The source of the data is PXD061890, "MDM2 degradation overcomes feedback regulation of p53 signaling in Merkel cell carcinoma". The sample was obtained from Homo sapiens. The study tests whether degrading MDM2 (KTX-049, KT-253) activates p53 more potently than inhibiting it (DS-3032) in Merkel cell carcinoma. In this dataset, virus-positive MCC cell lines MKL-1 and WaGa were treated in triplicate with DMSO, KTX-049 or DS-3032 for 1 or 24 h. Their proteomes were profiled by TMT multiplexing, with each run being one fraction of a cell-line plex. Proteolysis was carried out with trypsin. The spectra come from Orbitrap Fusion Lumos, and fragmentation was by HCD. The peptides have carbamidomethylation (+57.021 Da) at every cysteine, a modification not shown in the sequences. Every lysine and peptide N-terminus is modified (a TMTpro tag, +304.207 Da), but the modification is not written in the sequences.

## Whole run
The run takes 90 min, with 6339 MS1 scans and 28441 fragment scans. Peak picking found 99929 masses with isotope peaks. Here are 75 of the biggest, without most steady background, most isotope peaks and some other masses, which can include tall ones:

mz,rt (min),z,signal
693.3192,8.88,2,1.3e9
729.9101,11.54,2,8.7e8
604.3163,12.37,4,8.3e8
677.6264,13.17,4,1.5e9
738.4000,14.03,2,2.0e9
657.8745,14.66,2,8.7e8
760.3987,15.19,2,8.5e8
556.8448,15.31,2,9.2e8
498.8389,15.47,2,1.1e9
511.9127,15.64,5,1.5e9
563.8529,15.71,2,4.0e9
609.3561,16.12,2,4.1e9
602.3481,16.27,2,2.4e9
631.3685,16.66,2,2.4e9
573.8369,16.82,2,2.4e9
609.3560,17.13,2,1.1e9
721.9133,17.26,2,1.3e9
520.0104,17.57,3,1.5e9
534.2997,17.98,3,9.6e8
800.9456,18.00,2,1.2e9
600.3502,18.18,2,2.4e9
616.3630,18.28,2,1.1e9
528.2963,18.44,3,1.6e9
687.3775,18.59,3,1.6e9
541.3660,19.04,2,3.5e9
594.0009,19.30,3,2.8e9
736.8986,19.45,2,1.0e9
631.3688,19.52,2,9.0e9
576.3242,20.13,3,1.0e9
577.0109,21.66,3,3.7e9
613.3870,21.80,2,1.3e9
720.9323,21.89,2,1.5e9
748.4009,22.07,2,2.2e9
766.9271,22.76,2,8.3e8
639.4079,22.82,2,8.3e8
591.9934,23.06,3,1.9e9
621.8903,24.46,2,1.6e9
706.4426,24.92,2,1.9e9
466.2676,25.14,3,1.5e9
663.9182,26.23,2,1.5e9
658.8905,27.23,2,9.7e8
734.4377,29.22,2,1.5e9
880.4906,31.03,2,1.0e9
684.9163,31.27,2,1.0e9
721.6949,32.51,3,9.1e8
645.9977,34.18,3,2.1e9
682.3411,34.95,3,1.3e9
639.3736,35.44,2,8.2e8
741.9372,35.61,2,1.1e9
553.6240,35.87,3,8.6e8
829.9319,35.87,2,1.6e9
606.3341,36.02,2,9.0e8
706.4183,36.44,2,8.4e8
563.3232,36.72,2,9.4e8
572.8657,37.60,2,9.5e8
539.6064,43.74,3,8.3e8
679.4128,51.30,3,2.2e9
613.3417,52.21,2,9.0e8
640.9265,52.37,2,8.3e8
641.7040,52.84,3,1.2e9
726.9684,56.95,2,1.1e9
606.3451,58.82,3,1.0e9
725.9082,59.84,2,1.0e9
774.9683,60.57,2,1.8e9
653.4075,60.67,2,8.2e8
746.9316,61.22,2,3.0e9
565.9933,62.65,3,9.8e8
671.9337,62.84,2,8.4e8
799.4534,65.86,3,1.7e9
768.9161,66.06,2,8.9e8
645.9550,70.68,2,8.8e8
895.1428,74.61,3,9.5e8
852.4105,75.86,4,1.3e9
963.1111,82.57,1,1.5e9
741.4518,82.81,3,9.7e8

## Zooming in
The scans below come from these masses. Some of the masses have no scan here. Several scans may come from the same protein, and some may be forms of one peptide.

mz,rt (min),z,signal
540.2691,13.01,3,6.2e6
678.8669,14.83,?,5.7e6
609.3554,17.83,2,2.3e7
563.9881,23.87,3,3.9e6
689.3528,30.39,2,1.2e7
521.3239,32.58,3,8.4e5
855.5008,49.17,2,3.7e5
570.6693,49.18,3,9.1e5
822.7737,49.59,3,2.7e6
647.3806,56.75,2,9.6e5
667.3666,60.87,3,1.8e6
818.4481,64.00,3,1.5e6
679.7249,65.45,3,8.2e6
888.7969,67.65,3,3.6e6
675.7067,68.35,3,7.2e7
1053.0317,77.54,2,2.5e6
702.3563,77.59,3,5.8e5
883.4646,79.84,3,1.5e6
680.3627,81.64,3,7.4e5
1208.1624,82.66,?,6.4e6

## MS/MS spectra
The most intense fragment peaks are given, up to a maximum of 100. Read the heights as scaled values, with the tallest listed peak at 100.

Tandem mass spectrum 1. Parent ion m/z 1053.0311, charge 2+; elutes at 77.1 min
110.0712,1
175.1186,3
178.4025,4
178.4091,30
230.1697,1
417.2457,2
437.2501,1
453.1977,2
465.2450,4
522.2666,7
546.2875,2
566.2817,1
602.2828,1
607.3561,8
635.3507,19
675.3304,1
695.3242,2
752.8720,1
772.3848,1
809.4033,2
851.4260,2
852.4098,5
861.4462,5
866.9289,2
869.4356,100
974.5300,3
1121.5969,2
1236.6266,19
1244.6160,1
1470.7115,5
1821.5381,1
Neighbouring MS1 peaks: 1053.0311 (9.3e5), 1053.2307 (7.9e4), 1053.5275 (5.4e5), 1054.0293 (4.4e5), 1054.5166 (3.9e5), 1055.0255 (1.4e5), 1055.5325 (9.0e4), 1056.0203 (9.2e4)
Ranked matches:
  CGLPEIFDPPEELER [very high]
Protein: NAD-dependent protein deacylase sirtuin-6 (SIRT6, Q8N6T7)
Interpreted peaks: 175.1186 [y(1)] | 417.2457 [y(3)] | 546.2875 [y(4)] | 675.3304 [y(5)] | 772.3848 [y(6)] | 869.4356 [y(7)] | 1244.6160 [y(10)] | 1470.7115 [y(12)] | 465.2450 [b(1)] | 522.2666 [b(2)] | 635.3507 [b(3)] | 861.4462 [b(5)] | 974.5300 [b(6)] | 1121.5969 [b(7)] | 1236.6266 [b(8)] | 851.4260 [y(7)-H2O] | 852.4098 [y(7)-NH3] | 437.2501 [a(1)] | 607.3561 [a(3)] | 453.1977 [int PPEE] | 566.2817 [int PPEEL] | 602.2828 [int PEIFD] | 695.3242 [int PPEELE]

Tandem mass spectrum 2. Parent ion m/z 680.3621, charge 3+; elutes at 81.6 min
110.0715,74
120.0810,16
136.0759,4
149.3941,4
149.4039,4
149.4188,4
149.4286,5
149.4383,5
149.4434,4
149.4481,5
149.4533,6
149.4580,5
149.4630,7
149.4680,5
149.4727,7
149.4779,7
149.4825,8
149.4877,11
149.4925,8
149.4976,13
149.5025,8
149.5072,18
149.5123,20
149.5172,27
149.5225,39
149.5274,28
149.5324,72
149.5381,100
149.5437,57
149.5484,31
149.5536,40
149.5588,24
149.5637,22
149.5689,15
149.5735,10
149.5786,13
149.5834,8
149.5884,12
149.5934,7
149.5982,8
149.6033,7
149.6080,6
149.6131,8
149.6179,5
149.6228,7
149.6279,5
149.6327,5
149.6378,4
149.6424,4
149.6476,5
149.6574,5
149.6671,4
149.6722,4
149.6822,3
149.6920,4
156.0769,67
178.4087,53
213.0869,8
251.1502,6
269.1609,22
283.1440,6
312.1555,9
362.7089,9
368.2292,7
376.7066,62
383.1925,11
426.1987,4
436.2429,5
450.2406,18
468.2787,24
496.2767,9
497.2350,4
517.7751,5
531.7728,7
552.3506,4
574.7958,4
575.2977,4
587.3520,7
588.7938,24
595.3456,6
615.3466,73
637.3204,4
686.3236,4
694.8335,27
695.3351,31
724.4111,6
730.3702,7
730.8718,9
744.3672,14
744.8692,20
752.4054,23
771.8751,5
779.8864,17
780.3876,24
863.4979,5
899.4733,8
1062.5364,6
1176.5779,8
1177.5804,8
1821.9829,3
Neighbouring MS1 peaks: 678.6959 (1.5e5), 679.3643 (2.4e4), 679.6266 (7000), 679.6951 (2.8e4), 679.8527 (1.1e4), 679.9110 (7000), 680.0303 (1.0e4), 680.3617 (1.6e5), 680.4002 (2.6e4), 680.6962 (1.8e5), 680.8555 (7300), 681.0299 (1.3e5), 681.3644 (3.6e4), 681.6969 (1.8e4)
Ranked matches:
  YFHFYNPDVALVLH [very high]
Protein: Spatacsin (SPG11, Q96JI7)
Interpreted peaks: 156.0769 [y(1)] | 269.1609 [y(2)] | 368.2292 [y(3)] | 552.3506 [y(5)] | 863.4979 [y(8)] | 468.2787 [b(1)] | 615.3466 [b(2)] | 752.4054 [b(3)] | 376.7066 [b(3)++] | 899.4733 [b(4)] | 450.2406 [b(4)++] | 1062.5364 [b(5)] | 531.7728 [b(5)++] | 1176.5779 [b(6)] | 588.7938 [b(6)++] | 637.3204 [b(7)++] | 694.8335 [b(8)++] | 744.3672 [b(9)++] | 779.8864 [b(10)++] | 251.1502 [y(2)-H2O] | 686.3236 [b(8)-NH3++] | 587.3520 [a(2)] | 724.4111 [a(3)] | 312.1555 [int PDV] | 383.1925 [int PDVA] | 426.1987 [int NPDV] | 496.2767 [int PDVAL] | 595.3456 [int PDVALV] | 110.0715 [immonium H] | 120.0810 [immonium F] | 136.0759 [immonium Y] | 695.3351 [b(8)++ iso1] | 744.8692 [b(9)++ iso1] | 780.3876 [b(10)++ iso1] | 1177.5804 [b(6) iso1]

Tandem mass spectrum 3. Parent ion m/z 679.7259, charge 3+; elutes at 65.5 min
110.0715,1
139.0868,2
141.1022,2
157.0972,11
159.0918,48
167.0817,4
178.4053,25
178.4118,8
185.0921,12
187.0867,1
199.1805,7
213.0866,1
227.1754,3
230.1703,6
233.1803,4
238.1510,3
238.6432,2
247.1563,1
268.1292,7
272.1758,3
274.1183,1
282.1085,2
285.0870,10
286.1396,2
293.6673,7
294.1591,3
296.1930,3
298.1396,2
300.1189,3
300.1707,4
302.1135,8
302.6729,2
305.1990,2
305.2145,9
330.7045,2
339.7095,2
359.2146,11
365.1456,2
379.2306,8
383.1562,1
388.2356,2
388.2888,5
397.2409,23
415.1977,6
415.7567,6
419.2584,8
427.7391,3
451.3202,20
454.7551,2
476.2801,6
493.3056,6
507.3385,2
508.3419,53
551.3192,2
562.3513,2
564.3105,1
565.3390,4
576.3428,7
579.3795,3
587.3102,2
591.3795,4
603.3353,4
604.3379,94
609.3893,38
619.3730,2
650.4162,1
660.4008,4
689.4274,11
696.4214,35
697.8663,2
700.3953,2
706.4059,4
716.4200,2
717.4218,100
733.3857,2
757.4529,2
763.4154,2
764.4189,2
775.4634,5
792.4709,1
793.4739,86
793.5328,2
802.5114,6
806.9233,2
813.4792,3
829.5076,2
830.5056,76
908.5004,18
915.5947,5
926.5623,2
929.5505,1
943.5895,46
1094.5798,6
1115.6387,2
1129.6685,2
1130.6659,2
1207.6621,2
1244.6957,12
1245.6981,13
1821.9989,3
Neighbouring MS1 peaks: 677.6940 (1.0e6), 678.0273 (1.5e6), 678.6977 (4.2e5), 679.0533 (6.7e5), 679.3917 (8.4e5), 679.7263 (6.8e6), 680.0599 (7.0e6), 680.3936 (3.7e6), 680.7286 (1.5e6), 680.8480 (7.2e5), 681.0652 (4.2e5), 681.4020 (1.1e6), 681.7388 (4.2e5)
Ranked matches:
  NGQILLWDPSTGK [very high]
Protein: Notchless protein homolog 1 (NLE1, Q9NVX2)
Interpreted peaks: 451.3202 [y(1)] | 508.3419 [y(2)] | 609.3893 [y(3)] | 305.1990 [y(3)++] | 696.4214 [y(4)] | 793.4739 [y(5)] | 397.2409 [y(5)++] | 908.5004 [y(6)] | 454.7551 [y(6)++] | 1094.5798 [y(7)] | 1207.6621 [y(8)] | 419.2584 [b(1)] | 476.2801 [b(2)] | 604.3379 [b(3)] | 717.4218 [b(4)] | 830.5056 [b(5)] | 943.5895 [b(6)] | 1129.6685 [b(7)] | 1244.6957 [b(8)] | 591.3795 [y(3)-H2O] | 296.1930 [y(3)-H2O++] | 339.7095 [y(4)-H2O++] | 775.4634 [y(5)-H2O] | 388.2356 [y(5)-H2O++] | 587.3102 [b(3)-NH3] | 700.3953 [b(4)-NH3] | 813.4792 [b(5)-NH3] | 926.5623 [b(6)-NH3] | 576.3428 [a(3)] | 689.4274 [a(4)] | 802.5114 [a(5)] | 915.5947 [a(6)] | 157.0972 [int PS-CO] | 167.0817 [int PS-H2O] | 185.0921 [int PS] | 199.1805 [int IL-CO] | 213.0866 [int DP] | 227.1754 [int IL] | 268.1292 [int PST-H2O] | 272.1758 [int LW-CO] | 274.1183 [int WD-CO] | 282.1085 [int DPS-H2O] | 286.1396 [int PST] | 300.1189 [int DPS] | 300.1707 [int LW] | 302.1135 [int WD] | 415.1977 [int LWD] | 159.0918 [immonium W] | 305.2145 [intact tag] | 1130.6659 [b(7) iso1] | 1245.6981 [b(8) iso1]

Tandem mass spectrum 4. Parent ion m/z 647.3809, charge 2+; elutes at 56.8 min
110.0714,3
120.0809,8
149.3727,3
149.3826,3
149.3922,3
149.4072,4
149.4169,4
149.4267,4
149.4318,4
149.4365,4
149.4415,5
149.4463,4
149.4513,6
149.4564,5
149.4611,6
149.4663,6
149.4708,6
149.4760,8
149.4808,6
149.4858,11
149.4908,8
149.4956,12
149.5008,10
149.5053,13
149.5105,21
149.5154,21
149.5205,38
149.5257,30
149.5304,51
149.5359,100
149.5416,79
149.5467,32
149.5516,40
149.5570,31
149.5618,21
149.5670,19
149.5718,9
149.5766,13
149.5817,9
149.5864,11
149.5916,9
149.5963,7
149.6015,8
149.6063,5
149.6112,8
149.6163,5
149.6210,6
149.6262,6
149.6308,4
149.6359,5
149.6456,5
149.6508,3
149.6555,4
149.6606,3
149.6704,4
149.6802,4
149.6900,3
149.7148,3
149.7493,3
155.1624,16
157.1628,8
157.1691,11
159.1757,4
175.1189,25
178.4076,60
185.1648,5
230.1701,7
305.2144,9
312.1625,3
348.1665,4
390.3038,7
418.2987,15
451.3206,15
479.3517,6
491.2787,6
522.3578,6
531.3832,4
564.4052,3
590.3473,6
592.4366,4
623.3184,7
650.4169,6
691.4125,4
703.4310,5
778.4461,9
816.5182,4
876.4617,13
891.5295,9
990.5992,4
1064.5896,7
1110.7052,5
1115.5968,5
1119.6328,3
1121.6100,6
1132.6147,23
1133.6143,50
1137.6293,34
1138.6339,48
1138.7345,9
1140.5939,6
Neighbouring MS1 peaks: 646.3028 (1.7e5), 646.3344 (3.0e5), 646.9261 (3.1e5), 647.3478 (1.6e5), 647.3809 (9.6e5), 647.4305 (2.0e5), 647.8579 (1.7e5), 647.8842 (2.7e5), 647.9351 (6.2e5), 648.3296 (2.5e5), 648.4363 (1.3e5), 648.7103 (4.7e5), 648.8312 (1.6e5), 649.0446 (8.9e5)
Ranked matches:
  ILCSLVER [high]
Protein: Transmembrane protein 168 (TMEM168, Q9H0V1)
Interpreted peaks: 175.1189 [y(1)] | 876.4617 [y(7)] | 418.2987 [b(1)] | 531.3832 [b(2)] | 691.4125 [b(3)] | 778.4461 [b(4)] | 891.5295 [b(5)] | 990.5992 [b(6)] | 1119.6328 [b(7)] | 390.3038 [a(1)] | 305.2144 [intact tag]

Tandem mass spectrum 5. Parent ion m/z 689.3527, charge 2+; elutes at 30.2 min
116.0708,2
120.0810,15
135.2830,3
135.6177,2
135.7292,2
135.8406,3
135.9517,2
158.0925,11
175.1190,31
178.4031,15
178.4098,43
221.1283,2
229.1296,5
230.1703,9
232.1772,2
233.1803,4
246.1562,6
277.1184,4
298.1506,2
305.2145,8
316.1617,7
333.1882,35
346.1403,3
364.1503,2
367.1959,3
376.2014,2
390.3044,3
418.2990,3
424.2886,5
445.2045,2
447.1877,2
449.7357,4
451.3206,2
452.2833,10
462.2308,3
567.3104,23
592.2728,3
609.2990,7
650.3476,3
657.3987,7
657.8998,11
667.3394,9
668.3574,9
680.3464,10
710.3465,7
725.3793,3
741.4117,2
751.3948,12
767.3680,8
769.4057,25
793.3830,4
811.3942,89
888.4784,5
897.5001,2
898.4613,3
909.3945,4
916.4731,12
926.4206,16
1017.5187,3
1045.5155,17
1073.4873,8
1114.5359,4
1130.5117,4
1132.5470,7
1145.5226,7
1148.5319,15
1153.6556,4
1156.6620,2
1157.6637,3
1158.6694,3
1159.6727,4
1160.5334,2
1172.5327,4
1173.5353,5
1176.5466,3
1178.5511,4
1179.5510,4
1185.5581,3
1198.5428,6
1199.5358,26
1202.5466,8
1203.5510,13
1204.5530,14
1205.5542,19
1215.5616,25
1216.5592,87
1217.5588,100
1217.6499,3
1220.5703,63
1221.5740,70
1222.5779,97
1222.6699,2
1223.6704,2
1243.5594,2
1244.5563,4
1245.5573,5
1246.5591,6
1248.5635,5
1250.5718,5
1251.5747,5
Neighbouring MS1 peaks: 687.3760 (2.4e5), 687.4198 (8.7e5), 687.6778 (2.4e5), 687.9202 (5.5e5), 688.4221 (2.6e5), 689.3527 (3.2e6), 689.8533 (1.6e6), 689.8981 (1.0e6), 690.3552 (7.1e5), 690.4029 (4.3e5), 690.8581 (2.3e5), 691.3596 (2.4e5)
Ranked matches:
  FDTTFESAR [very high]
Protein: NAD-dependent protein deacylase sirtuin-6 (SIRT6, Q8N6T7)
Interpreted peaks: 175.1190 [y(1)] | 246.1562 [y(2)] | 333.1882 [y(3)] | 462.2308 [y(4)] | 609.2990 [y(5)] | 710.3465 [y(6)] | 811.3942 [y(7)] | 926.4206 [y(8)] | 452.2833 [b(1)] | 567.3104 [b(2)] | 668.3574 [b(3)] | 769.4057 [b(4)] | 916.4731 [b(5)] | 1045.5155 [b(6)] | 1132.5470 [b(7)] | 158.0925 [y(1)-NH3] | 229.1296 [y(2)-NH3] | 316.1617 [y(3)-NH3] | 445.2045 [y(4)-NH3] | 592.2728 [y(5)-NH3] | 793.3830 [y(7)-H2O] | 909.3945 [y(8)-NH3] | 650.3476 [b(3)-H2O] | 751.3948 [b(4)-H2O] | 898.4613 [b(5)-H2O] | 1114.5359 [b(7)-H2O] | 424.2886 [a(1)] | 741.4117 [a(4)] | 888.4784 [a(5)] | 1017.5187 [a(6)] | 680.3464 [precursor-H2O++] | 346.1403 [int FES-H2O] | 364.1503 [int FES] | 120.0810 [immonium F] | 305.2145 [intact tag]

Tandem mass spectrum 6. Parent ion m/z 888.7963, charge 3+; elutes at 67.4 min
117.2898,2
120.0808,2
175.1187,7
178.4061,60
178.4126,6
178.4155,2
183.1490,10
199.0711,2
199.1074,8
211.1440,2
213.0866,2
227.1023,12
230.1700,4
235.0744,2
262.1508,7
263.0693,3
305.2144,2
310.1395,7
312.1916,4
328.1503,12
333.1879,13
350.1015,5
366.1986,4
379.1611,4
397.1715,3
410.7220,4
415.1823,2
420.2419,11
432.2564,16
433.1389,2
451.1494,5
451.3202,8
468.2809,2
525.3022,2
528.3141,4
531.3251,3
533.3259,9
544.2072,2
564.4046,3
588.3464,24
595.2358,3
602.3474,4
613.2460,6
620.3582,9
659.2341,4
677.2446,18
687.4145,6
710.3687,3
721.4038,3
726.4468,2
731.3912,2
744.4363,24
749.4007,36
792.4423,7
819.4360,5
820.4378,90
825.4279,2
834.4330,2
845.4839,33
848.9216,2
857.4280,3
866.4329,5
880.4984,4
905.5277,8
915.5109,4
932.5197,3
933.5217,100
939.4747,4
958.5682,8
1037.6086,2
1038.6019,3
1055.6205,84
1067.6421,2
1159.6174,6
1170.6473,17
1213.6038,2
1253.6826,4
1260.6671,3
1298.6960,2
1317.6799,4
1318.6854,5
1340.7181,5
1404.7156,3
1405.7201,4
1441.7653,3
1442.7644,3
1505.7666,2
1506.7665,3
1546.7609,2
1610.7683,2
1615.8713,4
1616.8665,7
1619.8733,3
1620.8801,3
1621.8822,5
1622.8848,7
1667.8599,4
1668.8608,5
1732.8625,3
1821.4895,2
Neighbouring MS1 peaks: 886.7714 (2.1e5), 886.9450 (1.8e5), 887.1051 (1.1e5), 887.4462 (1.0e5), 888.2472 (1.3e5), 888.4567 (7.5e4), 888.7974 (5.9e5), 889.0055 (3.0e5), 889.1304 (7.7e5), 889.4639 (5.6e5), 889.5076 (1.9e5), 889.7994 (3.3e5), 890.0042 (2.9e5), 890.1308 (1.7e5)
Ranked matches:
  DLSEALPETSM(ox)DPITGVGVVASR [very high]
Protein: Multivesicular body subunit 12B (MVB12B, Q9H7P6)
Interpreted peaks: 175.1187 [y(1)] | 262.1508 [y(2)] | 333.1879 [y(3)] | 432.2564 [y(4)] | 531.3251 [y(5)] | 588.3464 [y(6)] | 687.4145 [y(7)] | 744.4363 [y(8)] | 845.4839 [y(9)] | 958.5682 [y(10)] | 1055.6205 [y(11)] | 528.3141 [y(11)++] | 1170.6473 [y(12)] | 1317.6799 [y(13)] | 1404.7156 [y(14)] | 1505.7666 [y(15)] | 866.4329 [y(17)++] | 420.2419 [b(1)] | 533.3259 [b(2)] | 620.3582 [b(3)] | 749.4007 [b(4)] | 820.4378 [b(5)] | 933.5217 [b(6)] | 1159.6174 [b(8)] | 1260.6671 [b(9)] | 1037.6086 [y(11)-H2O] | 1038.6019 [y(11)-NH3] | 1253.6826 [y(13)-CH4SO] | 1340.7181 [y(14)-CH4SO] | 1441.7653 [y(15)-CH4SO] | 1667.8599 [y(17)-CH4SO] | 834.4330 [y(17)-CH4SO++] | 857.4280 [y(17)-H2O++] | 602.3474 [b(3)-H2O] | 731.3912 [b(4)-H2O] | 915.5109 [b(6)-H2O] | 721.4038 [a(4)] | 792.4423 [a(5)] | 905.5277 [a(6)] | 183.1490 [int LP-CO] | 199.1074 [int PE-CO] | 211.1440 [int LP] | 213.0866 [int DP] | 227.1023 [int PE] | 235.0744 [int SM(ox)] | 263.0693 [int M(ox)D] | 310.1395 [int PET-H2O] | 312.1916 [int PIT] | 328.1503 [int PET] | 350.1015 [int SM(ox)D] | 415.1823 [int PETS] | 451.1494 [int TSM(ox)D] | 468.2809 [int PITGV] | 525.3022 [int PITGVG] | 677.2446 [int PETSM(ox)D] | 305.2144 [intact tag] | 1318.6854 [y(13) iso1] | 1405.7201 [y(14) iso1] | 1442.7644 [y(15)-CH4SO iso1] | 1506.7665 [y(15) iso1] | 1668.8608 [y(17)-CH4SO iso1]

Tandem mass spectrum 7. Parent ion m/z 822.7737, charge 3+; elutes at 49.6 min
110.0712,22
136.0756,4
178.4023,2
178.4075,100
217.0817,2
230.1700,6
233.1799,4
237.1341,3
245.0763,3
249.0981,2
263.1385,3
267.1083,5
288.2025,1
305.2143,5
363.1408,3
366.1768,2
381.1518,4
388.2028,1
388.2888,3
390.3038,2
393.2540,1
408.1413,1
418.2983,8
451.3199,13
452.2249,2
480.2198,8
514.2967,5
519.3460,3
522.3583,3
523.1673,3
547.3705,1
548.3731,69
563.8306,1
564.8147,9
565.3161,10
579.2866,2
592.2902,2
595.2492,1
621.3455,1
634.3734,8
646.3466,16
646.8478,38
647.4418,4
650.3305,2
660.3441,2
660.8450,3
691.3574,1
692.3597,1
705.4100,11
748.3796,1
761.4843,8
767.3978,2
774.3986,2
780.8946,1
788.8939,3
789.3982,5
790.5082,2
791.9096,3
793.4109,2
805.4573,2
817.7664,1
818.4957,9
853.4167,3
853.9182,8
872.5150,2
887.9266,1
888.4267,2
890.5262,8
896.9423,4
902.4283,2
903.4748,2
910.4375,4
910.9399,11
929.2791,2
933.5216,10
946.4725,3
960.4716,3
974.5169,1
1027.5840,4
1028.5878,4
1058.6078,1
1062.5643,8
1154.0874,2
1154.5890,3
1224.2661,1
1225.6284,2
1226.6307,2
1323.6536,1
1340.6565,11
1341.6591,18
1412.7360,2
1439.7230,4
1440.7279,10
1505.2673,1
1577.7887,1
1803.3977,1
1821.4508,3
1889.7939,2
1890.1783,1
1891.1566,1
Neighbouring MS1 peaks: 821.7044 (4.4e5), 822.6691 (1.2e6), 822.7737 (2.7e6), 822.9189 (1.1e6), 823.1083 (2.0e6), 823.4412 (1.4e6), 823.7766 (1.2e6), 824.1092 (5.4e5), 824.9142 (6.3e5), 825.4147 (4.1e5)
Ranked matches:
  LTDAIDEYDVHENVPK [very high]
Protein: Spatacsin (SPG11, Q96JI7)
Interpreted peaks: 451.3199 [y(1)] | 548.3731 [y(2)] | 647.4418 [y(3)] | 761.4843 [y(4)] | 890.5262 [y(5)] | 1027.5840 [y(6)] | 514.2967 [y(6)++] | 563.8306 [y(7)++] | 621.3455 [y(8)++] | 767.3978 [y(10)++] | 418.2983 [b(1)] | 519.3460 [b(2)] | 634.3734 [b(3)] | 705.4100 [b(4)] | 818.4957 [b(5)] | 933.5216 [b(6)] | 1062.5643 [b(7)] | 1225.6284 [b(8)] | 1340.6565 [b(9)] | 1439.7230 [b(10)] | 788.8939 [b(11)++] | 853.4167 [b(12)++] | 910.4375 [b(13)++] | 872.5150 [y(5)-H2O] | 390.3038 [a(1)] | 363.1408 [int HEN-H2O] | 366.1768 [int VHE] | 381.1518 [int HEN] | 408.1413 [int DEY] | 480.2198 [int VHEN] | 523.1673 [int DEYD] | 110.0712 [immonium H] | 136.0756 [immonium Y] | 305.2143 [intact tag] | 789.3982 [b(11)++ iso1] | 1028.5878 [y(6) iso1] | 1226.6307 [b(8) iso1] | 1341.6591 [b(9) iso1]

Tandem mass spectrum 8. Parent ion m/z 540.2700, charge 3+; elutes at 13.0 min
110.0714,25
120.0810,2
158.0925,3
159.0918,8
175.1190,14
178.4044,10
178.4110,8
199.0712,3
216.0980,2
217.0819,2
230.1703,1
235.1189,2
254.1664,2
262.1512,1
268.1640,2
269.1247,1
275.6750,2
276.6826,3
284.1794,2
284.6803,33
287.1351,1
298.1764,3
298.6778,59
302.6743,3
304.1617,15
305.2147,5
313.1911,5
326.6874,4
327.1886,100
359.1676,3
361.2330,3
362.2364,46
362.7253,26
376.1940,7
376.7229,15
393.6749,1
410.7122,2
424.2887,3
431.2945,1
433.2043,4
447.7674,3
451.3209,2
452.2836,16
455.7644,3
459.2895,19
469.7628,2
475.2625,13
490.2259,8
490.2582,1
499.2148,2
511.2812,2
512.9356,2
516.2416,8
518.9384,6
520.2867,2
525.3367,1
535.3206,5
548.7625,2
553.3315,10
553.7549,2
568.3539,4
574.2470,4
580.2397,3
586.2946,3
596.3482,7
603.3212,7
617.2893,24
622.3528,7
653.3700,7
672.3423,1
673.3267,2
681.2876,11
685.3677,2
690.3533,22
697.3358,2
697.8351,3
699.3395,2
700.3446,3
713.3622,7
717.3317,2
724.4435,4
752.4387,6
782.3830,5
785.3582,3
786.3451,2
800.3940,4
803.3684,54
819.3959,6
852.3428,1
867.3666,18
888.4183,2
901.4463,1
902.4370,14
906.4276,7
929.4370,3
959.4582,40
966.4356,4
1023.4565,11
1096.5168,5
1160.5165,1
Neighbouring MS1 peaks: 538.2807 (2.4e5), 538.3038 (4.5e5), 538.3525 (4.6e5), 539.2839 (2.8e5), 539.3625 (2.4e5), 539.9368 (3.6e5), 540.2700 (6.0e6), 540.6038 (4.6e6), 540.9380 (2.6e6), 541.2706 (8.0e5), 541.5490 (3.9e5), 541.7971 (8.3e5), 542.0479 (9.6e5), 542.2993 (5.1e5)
Ranked matches:
  GPHGVWTM(ox)EER [very high]
Protein: NAD-dependent protein deacylase sirtuin-6 (SIRT6, Q8N6T7)
Interpreted peaks: 175.1190 [y(1)] | 304.1617 [y(2)] | 433.2043 [y(3)] | 580.2397 [y(4)] | 681.2876 [y(5)] | 867.3666 [y(6)] | 966.4356 [y(7)] | 1023.4565 [y(8)] | 1160.5165 [y(9)] | 362.2364 [b(1)] | 459.2895 [b(2)] | 596.3482 [b(3)] | 298.6778 [b(3)++] | 653.3700 [b(4)] | 327.1886 [b(4)++] | 752.4387 [b(5)] | 376.7229 [b(5)++] | 469.7628 [b(6)++] | 520.2867 [b(7)++] | 158.0925 [y(1)-NH3] | 287.1351 [y(2)-NH3] | 516.2416 [y(4)-CH4SO] | 617.2893 [y(5)-CH4SO] | 803.3684 [y(6)-CH4SO] | 902.4370 [y(7)-CH4SO] | 959.4582 [y(8)-CH4SO] | 1096.5168 [y(9)-CH4SO] | 511.2812 [b(7)-H2O++] | 431.2945 [a(2)] | 568.3539 [a(3)] | 724.4435 [a(5)] | 518.9384 [precursor-CH4SO+++] | 235.1189 [int PH] | 110.0714 [immonium H] | 159.0918 [immonium W] | 305.2147 [intact tag]

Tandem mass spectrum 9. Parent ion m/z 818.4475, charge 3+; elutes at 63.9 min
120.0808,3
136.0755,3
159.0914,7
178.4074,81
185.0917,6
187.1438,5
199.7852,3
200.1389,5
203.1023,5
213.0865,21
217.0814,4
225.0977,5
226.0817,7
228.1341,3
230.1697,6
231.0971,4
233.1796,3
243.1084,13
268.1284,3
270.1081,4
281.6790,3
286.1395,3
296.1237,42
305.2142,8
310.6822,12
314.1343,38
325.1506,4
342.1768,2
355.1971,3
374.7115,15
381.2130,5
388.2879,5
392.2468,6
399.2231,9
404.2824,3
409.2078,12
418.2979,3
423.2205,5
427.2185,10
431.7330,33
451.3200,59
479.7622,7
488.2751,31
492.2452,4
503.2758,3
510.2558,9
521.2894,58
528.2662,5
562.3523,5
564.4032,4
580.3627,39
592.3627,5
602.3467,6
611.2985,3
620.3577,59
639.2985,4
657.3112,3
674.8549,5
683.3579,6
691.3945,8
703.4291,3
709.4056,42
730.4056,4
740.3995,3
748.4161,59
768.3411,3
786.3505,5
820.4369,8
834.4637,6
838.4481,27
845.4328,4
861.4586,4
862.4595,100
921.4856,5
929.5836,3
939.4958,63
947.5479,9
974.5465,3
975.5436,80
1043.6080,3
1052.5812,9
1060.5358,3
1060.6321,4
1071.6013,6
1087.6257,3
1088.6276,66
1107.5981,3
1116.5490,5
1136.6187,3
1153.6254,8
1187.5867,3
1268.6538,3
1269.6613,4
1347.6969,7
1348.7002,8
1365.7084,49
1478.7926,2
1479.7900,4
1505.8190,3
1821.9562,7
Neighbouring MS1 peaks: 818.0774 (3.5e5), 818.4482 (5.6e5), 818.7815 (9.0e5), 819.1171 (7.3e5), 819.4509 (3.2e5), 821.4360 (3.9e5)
Ranked matches:
  SEVQNLLPDTITEEEK [very high]
Protein: Serine/threonine-protein kinase SMG1 (SMG1, Q96Q15)
Interpreted peaks: 451.3200 [y(1)] | 580.3627 [y(2)] | 709.4056 [y(3)] | 838.4481 [y(4)] | 939.4958 [y(5)] | 1052.5812 [y(6)] | 1153.6254 [y(7)] | 1268.6538 [y(8)] | 1365.7084 [y(9)] | 683.3579 [y(9)++] | 1478.7926 [y(10)] | 392.2468 [b(1)] | 521.2894 [b(2)] | 620.3577 [b(3)] | 748.4161 [b(4)] | 862.4595 [b(5)] | 975.5436 [b(6)] | 1088.6276 [b(7)] | 562.3523 [y(2)-H2O] | 281.6790 [y(2)-H2O++] | 691.3945 [y(3)-H2O] | 820.4369 [y(4)-H2O] | 921.4856 [y(5)-H2O] | 1347.6969 [y(9)-H2O] | 503.2758 [b(2)-H2O] | 602.3467 [b(3)-H2O] | 730.4056 [b(4)-H2O] | 845.4328 [b(5)-NH3] | 1071.6013 [b(7)-NH3] | 592.3627 [a(3)] | 834.4637 [a(5)] | 947.5479 [a(6)] | 1060.6321 [a(7)] | 185.0917 [int PD-CO] | 200.1389 [int VQ-CO] | 203.1023 [int TE-CO] | 213.0865 [int PD] | 217.0814 [int DT] | 228.1341 [int VQ] | 231.0971 [int TE] | 243.1084 [int QN] | 296.1237 [int PDT-H2O] | 314.1343 [int PDT] | 342.1768 [int VQN] | 427.2185 [int LPDT] | 528.2662 [int PDTIT] | 657.3112 [int PDTITE] | 305.2142 [intact tag] | 1269.6613 [y(8) iso1] | 1348.7002 [y(9)-H2O iso1] | 1479.7900 [y(10) iso1]

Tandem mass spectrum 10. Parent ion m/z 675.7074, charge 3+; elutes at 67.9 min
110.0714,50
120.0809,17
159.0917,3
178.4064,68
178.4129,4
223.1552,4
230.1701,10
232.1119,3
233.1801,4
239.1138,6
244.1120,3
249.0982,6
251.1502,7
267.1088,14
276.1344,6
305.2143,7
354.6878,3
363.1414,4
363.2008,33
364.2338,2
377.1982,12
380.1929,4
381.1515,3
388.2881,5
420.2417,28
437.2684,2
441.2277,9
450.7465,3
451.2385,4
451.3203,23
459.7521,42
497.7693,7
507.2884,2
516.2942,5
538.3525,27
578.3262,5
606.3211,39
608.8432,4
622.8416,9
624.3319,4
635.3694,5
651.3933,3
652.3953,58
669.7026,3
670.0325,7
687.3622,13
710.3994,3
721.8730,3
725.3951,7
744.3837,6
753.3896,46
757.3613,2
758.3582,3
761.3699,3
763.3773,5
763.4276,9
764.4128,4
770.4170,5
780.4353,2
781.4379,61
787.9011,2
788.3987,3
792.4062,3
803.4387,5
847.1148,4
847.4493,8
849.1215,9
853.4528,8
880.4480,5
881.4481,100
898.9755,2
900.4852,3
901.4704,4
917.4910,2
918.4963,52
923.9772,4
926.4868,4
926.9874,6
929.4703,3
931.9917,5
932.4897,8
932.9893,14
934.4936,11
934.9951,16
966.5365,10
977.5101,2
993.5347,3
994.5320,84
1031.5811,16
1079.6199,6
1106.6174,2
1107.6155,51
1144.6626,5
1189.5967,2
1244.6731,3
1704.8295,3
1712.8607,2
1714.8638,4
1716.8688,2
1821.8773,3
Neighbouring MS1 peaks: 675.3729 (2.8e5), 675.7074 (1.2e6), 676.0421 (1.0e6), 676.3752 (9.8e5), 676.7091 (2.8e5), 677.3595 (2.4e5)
Ranked matches:
  DWFQLLHENSK [very high]
Protein: Testican-2 (SPOCK2, Q92563)
Interpreted peaks: 451.3203 [y(1)] | 538.3525 [y(2)] | 652.3953 [y(3)] | 781.4379 [y(4)] | 918.4963 [y(5)] | 459.7521 [y(5)++] | 1031.5811 [y(6)] | 516.2942 [y(6)++] | 1144.6626 [y(7)] | 710.3994 [y(9)++] | 803.4387 [y(10)++] | 420.2417 [b(1)] | 606.3211 [b(2)] | 753.3896 [b(3)] | 881.4481 [b(4)] | 994.5320 [b(5)] | 1107.6155 [b(6)] | 1244.6731 [b(7)] | 622.8416 [b(7)++] | 687.3622 [b(8)++] | 744.3837 [b(9)++] | 787.9011 [b(10)++] | 635.3694 [y(3)-NH3] | 763.4276 [y(4)-H2O] | 764.4128 [y(4)-NH3] | 900.4852 [y(5)-H2O] | 901.4704 [y(5)-NH3] | 450.7465 [y(5)-H2O++] | 451.2385 [y(5)-NH3++] | 507.2884 [y(6)-H2O++] | 977.5101 [b(5)-NH3] | 578.3262 [a(2)] | 725.3951 [a(3)] | 853.4528 [a(4)] | 966.5365 [a(5)] | 1079.6199 [a(6)] | 669.7026 [precursor-H2O+++] | 670.0325 [precursor-NH3+++] | 223.1552 [int LH-CO] | 239.1138 [int HE-CO] | 249.0982 [int HE-H2O] | 251.1502 [int LH] | 267.1088 [int HE] | 276.1344 [int FQ] | 363.1414 [int HEN-H2O] | 364.2338 [int LLH] | 380.1929 [int LHE] | 381.1515 [int HEN] | 110.0714 [immonium H] | 120.0809 [immonium F] | 159.0917 [immonium W] | 305.2143 [intact tag] | 788.3987 [b(10)++ iso1]

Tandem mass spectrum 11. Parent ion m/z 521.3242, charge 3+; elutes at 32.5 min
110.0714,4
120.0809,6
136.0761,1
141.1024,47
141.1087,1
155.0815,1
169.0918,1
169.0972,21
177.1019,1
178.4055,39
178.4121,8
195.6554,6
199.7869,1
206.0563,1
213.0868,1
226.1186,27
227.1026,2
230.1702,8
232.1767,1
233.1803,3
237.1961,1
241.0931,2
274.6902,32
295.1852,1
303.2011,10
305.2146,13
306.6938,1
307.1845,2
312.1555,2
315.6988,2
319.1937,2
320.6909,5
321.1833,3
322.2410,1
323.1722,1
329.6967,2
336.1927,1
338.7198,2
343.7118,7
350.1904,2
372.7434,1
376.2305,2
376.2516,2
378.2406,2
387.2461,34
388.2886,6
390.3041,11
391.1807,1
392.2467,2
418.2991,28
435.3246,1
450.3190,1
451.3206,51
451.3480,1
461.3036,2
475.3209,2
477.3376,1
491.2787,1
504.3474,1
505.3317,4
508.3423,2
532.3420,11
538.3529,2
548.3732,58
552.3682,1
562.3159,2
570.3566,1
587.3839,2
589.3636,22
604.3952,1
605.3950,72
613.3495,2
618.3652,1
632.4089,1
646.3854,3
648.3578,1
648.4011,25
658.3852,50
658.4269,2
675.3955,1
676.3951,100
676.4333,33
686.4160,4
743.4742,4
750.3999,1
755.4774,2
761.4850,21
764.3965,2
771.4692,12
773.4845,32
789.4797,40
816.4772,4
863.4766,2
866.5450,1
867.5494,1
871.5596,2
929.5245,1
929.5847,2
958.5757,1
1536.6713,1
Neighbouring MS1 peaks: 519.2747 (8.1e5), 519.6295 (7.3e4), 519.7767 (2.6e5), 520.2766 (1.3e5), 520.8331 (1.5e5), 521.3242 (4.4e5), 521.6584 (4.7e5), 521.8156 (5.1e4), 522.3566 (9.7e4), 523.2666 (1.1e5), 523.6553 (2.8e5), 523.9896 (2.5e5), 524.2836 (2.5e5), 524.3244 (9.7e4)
Ranked matches:
  INGSIPAGPK [very high]
Protein: NAD-dependent protein deacylase sirtuin-6 (SIRT6, Q8N6T7)
Interpreted peaks: 451.3206 [y(1)] | 548.3732 [y(2)] | 274.6902 [y(2)++] | 605.3950 [y(3)] | 303.2011 [y(3)++] | 676.4333 [y(4)] | 338.7198 [y(4)++] | 773.4845 [y(5)] | 387.2461 [y(5)++] | 418.2991 [b(1)] | 532.3420 [b(2)] | 589.3636 [b(3)] | 676.3951 [b(4)] | 789.4797 [b(5)] | 587.3839 [y(3)-H2O] | 658.3852 [b(4)-H2O] | 771.4692 [b(5)-H2O] | 390.3041 [a(1)] | 504.3474 [a(2)] | 648.4011 [a(4)] | 761.4850 [a(5)] | 141.1024 [int PA-CO] | 155.0815 [int GP] | 169.0972 [int PA] | 226.1186 [int PAG] | 323.1722 [int PAGP] | 305.2146 [intact tag]

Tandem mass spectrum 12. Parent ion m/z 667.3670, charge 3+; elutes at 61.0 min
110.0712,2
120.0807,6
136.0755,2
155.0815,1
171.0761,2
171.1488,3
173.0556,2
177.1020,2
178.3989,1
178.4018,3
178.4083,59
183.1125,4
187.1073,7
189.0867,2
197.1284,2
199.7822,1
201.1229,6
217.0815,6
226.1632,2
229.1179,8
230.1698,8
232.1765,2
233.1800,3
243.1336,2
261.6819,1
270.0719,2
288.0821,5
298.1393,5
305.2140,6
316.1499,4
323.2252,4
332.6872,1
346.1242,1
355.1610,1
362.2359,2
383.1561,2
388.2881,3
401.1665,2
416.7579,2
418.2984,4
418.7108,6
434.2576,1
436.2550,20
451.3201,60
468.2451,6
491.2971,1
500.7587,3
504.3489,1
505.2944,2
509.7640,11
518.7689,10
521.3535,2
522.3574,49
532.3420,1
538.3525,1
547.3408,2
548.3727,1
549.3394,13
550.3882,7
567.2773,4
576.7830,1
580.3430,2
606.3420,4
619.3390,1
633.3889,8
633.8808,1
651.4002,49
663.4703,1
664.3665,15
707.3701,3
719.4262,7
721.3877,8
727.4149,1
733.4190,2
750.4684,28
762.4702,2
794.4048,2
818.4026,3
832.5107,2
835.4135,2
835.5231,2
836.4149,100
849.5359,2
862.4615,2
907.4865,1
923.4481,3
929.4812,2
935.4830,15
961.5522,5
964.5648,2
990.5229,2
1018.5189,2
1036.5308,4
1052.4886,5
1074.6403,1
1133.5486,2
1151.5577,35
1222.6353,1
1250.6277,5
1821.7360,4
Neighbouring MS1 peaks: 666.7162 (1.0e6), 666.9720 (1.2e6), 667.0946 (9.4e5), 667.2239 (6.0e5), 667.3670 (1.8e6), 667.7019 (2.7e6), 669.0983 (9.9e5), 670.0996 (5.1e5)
Ranked matches:
  MLDGDVTDVVEAK [very high]
Protein: Proprotein convertase subtilisin/kexin type 6 (PCSK6, P29122)
Interpreted peaks: 451.3201 [y(1)] | 226.1632 [y(1)++] | 522.3574 [y(2)] | 261.6819 [y(2)++] | 651.4002 [y(3)] | 750.4684 [y(4)] | 849.5359 [y(5)] | 964.5648 [y(6)] | 436.2550 [b(1)] | 549.3394 [b(2)] | 664.3665 [b(3)] | 721.3877 [b(4)] | 836.4149 [b(5)] | 935.4830 [b(6)] | 1036.5308 [b(7)] | 1151.5577 [b(8)] | 1250.6277 [b(9)] | 504.3489 [y(2)-H2O] | 633.3889 [y(3)-H2O] | 832.5107 [y(5)-NH3] | 416.7579 [y(5)-NH3++] | 818.4026 [b(5)-H2O] | 1018.5189 [b(7)-H2O] | 1133.5486 [b(8)-H2O] | 907.4865 [a(6)] | 1222.6353 [a(9)] | 173.0556 [int DG] | 183.1125 [int VT-H2O] | 189.0867 [int TD-CO] | 201.1229 [int VT] | 217.0815 [int TD] | 229.1179 [int LD] | 288.0821 [int DGD] | 298.1393 [int DVT-H2O] | 316.1499 [int DVT] | 401.1665 [int LDGD] | 305.2140 [intact tag]

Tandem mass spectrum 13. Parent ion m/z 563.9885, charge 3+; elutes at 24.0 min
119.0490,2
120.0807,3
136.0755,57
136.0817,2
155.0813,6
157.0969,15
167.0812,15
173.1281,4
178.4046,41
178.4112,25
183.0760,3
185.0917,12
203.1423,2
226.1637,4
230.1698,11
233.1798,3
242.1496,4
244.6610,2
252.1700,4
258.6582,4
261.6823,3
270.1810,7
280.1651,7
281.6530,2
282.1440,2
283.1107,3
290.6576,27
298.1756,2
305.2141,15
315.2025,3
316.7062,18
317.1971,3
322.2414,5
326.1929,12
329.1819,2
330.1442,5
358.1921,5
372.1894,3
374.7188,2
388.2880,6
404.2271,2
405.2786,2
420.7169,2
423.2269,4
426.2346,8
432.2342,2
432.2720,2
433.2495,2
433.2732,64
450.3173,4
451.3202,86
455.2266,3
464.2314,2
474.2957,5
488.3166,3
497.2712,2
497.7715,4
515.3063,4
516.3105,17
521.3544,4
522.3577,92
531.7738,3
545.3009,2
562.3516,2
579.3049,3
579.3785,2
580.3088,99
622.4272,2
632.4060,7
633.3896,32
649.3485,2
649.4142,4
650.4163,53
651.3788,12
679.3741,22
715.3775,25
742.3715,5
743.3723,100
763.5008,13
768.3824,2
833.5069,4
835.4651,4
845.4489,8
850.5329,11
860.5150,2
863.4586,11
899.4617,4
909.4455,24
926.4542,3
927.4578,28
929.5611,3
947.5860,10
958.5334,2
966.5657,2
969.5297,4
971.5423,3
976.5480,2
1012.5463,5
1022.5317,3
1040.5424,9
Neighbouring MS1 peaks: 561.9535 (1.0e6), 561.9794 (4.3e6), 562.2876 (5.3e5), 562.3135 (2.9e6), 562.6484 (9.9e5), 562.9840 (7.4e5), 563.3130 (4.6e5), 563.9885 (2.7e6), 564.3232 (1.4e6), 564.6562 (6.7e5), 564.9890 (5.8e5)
Ranked matches:
  QM(ox)YPSIQAK [very high]
Protein: Neurofibromin (NF1, P21359)
Interpreted peaks: 451.3202 [y(1)] | 226.1637 [y(1)++] | 522.3577 [y(2)] | 261.6823 [y(2)++] | 650.4163 [y(3)] | 763.5008 [y(4)] | 850.5329 [y(5)] | 947.5860 [y(6)] | 474.2957 [y(6)++] | 433.2732 [b(1)] | 580.3088 [b(2)] | 743.3723 [b(3)] | 927.4578 [b(5)] | 1040.5424 [b(6)] | 632.4060 [y(3)-H2O] | 633.3896 [y(3)-NH3] | 317.1971 [y(3)-NH3++] | 833.5069 [y(5)-NH3] | 516.3105 [b(2)-CH4SO] | 679.3741 [b(3)-CH4SO] | 863.4586 [b(5)-CH4SO] | 909.4455 [b(5)-H2O] | 976.5480 [b(6)-CH4SO] | 1022.5317 [b(6)-H2O] | 405.2786 [a(1)] | 715.3775 [a(3)] | 899.4617 [a(5)] | 1012.5463 [a(6)] | 157.0969 [int PS-CO] | 167.0812 [int PS-H2O] | 185.0917 [int PS] | 242.1496 [int IQ] | 280.1651 [int PSI-H2O] | 298.1756 [int PSI] | 329.1819 [int SIQ] | 426.2346 [int PSIQ] | 497.2712 [int PSIQA] | 136.0755 [immonium Y] | 305.2141 [intact tag]

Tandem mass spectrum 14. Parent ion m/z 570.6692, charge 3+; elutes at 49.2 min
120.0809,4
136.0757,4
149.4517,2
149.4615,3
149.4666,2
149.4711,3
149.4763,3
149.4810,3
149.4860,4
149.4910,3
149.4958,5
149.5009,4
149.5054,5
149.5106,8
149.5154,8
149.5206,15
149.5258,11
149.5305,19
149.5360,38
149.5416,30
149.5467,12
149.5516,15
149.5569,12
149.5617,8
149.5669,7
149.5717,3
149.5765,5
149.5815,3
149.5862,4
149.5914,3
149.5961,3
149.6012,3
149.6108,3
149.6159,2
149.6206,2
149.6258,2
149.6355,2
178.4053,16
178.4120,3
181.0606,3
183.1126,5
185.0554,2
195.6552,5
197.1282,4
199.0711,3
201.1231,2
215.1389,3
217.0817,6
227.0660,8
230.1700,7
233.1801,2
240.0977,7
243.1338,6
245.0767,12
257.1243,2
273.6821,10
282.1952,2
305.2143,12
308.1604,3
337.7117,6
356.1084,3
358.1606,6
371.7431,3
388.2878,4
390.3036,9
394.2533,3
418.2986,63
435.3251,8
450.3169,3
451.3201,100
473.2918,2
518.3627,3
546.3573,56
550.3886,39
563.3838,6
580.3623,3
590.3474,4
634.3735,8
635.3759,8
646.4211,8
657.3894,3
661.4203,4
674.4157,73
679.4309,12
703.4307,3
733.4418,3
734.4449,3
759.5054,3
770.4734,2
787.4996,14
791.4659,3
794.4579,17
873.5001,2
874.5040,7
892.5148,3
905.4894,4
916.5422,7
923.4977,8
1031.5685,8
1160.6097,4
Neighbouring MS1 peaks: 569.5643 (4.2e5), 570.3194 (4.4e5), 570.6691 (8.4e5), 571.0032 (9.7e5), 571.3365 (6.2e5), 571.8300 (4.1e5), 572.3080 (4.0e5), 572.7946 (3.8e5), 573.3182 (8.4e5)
Ranked matches:
  IQQLEDEVK [very high]
Protein: Serine/threonine-protein kinase SMG1 (SMG1, Q96Q15)
Interpreted peaks: 451.3201 [y(1)] | 550.3886 [y(2)] | 679.4309 [y(3)] | 794.4579 [y(4)] | 923.4977 [y(5)] | 418.2986 [b(1)] | 546.3573 [b(2)] | 674.4157 [b(3)] | 787.4996 [b(4)] | 916.5422 [b(5)] | 1031.5685 [b(6)] | 1160.6097 [b(7)] | 661.4203 [y(3)-H2O] | 905.4894 [y(5)-H2O] | 657.3894 [b(3)-NH3] | 770.4734 [b(4)-NH3] | 390.3036 [a(1)] | 518.3627 [a(2)] | 646.4211 [a(3)] | 759.5054 [a(4)] | 215.1389 [int LE-CO] | 217.0817 [int ED-CO] | 227.0660 [int ED-H2O] | 243.1338 [int LE] | 245.0767 [int ED] | 257.1243 [int QQ] | 358.1606 [int LED] | 305.2143 [intact tag]

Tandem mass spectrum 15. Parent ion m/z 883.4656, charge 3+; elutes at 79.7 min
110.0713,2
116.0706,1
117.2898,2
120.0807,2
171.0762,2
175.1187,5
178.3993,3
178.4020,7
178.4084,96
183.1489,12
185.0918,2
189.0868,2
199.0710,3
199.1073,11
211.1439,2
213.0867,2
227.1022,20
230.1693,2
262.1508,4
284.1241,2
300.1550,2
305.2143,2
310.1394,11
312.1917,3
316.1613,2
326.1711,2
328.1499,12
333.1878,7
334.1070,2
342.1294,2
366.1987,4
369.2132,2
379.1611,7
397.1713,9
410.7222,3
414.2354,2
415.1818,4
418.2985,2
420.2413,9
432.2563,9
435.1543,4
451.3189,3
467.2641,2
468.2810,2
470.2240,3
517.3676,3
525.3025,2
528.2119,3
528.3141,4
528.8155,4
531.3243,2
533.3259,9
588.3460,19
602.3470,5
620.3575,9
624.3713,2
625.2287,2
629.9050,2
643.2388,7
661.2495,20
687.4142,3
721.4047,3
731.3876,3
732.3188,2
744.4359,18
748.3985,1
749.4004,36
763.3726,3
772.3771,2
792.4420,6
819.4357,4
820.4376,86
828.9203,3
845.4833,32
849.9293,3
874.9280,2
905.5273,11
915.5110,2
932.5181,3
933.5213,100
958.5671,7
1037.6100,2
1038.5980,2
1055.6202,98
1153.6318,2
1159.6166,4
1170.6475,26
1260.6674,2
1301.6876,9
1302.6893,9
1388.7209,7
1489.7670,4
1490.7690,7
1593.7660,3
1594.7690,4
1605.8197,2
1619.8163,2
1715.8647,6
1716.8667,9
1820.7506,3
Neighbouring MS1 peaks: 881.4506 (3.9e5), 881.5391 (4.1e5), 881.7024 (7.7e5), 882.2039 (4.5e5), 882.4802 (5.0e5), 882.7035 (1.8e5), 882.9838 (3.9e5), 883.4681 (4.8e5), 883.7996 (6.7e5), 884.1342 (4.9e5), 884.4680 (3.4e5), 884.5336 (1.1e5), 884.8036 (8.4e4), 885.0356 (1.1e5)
Relative to scan 6, this peptide measures about 15.99 Da lighter. Recurring here: that scan's y(6), y(7), y(8), y(9), y(10), y(11), y(11)++ and y(12). Moved by the same mass: that scan's y(13) to 1301.6876, y(14) to 1388.7209, y(15) to 1489.7670.
Ranked matches:
  DLSEALPETSMDPITGVGVVASR [very high]
Protein: Multivesicular body subunit 12B (MVB12B, Q9H7P6)
Interpreted peaks: 175.1187 [y(1)] | 262.1508 [y(2)] | 333.1878 [y(3)] | 432.2563 [y(4)] | 531.3243 [y(5)] | 588.3460 [y(6)] | 687.4142 [y(7)] | 744.4359 [y(8)] | 845.4833 [y(9)] | 958.5671 [y(10)] | 1055.6202 [y(11)] | 528.3141 [y(11)++] | 1170.6475 [y(12)] | 1301.6876 [y(13)] | 1388.7209 [y(14)] | 1489.7670 [y(15)] | 1715.8647 [y(17)] | 420.2413 [b(1)] | 533.3259 [b(2)] | 620.3575 [b(3)] | 749.4004 [b(4)] | 820.4376 [b(5)] | 933.5213 [b(6)] | 1159.6166 [b(8)] | 1260.6674 [b(9)] | 1593.7660 [b(12)] | 316.1613 [y(3)-NH3] | 414.2354 [y(9)-H2O++] | 1037.6100 [y(11)-H2O] | 1038.5980 [y(11)-NH3] | 849.9293 [y(17)-NH3++] | 602.3470 [b(3)-H2O] | 731.3876 [b(4)-H2O] | 915.5110 [b(6)-H2O] | 721.4047 [a(4)] | 792.4420 [a(5)] | 905.5273 [a(6)] | 171.0762 [int TS-H2O] | 183.1489 [int LP-CO] | 185.0918 [int DP-CO] | 189.0868 [int TS] | 199.1073 [int PE-CO] | 211.1439 [int LP] | 213.0867 [int DP] | 227.1022 [int PE] | 310.1394 [int PET-H2O] | 312.1917 [int PIT] | 326.1711 [int DPI] | 328.1499 [int PET] | 334.1070 [int SMD] | 369.2132 [int PITG] | 415.1818 [int PETS] | 435.1543 [int TSMD] | 468.2810 [int PITGV] | 525.3025 [int PITGVG] | 661.2495 [int PETSMD] | 305.2143 [intact tag] | 528.8155 [y(11)++ iso1] | 1302.6893 [y(13) iso1] | 1490.7690 [y(15) iso1] | 1594.7690 [b(12) iso1] | 1716.8667 [y(17) iso1]

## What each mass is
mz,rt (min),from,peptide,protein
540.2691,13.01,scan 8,GPHGVWTM(ox)EER,SIRT6
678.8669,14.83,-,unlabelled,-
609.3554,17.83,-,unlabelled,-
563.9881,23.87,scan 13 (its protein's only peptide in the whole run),QM(ox)YPSIQAK,NF1 (rests on one peptide)
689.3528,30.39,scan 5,FDTTFESAR,SIRT6
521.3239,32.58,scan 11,INGSIPAGPK,SIRT6
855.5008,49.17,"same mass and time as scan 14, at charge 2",IQQLEDEVK,SMG1
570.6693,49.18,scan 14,IQQLEDEVK,SMG1
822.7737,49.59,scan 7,LTDAIDEYDVHENVPK,SPG11
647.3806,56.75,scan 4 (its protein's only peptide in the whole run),ILCSLVER,TMEM168 (rests on one peptide)
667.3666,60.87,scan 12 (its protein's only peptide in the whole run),MLDGDVTDVVEAK,PCSK6 (rests on one peptide)
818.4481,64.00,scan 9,SEVQNLLPDTITEEEK,SMG1
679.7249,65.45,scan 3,NGQILLWDPSTGK,NLE1
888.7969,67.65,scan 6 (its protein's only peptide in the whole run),DLSEALPETSM(ox)DPITGVGVVASR,MVB12B (rests on one peptide)
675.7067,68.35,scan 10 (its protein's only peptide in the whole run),DWFQLLHENSK,SPOCK2 (rests on one peptide)
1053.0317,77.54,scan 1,CGLPEIFDPPEELER,SIRT6
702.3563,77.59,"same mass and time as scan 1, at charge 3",CGLPEIFDPPEELER,SIRT6
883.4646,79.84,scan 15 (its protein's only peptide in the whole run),DLSEALPETSMDPITGVGVVASR,MVB12B (rests on one peptide)
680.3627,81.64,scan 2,YFHFYNPDVALVLH,SPG11
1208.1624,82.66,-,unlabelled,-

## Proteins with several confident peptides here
- Scans 1, 5, 8 and 11: 4 peptides of NAD-dependent protein deacylase sirtuin-6 (SIRT6, Q8N6T7). These scans cover residues 18-32, 66-76, 82-90 and 307-316 of its 355 residues.
- Scans 2 and 7: 2 peptides of Spatacsin (SPG11, Q96JI7). These scans cover residues 661-676 and 1900-1913 of its 2443 residues.
- Scans 9 and 14: 2 peptides of Serine/threonine-protein kinase SMG1 (SMG1, Q96Q15). These scans cover residues 1651-1666 and 1981-1989 of its 3661 residues.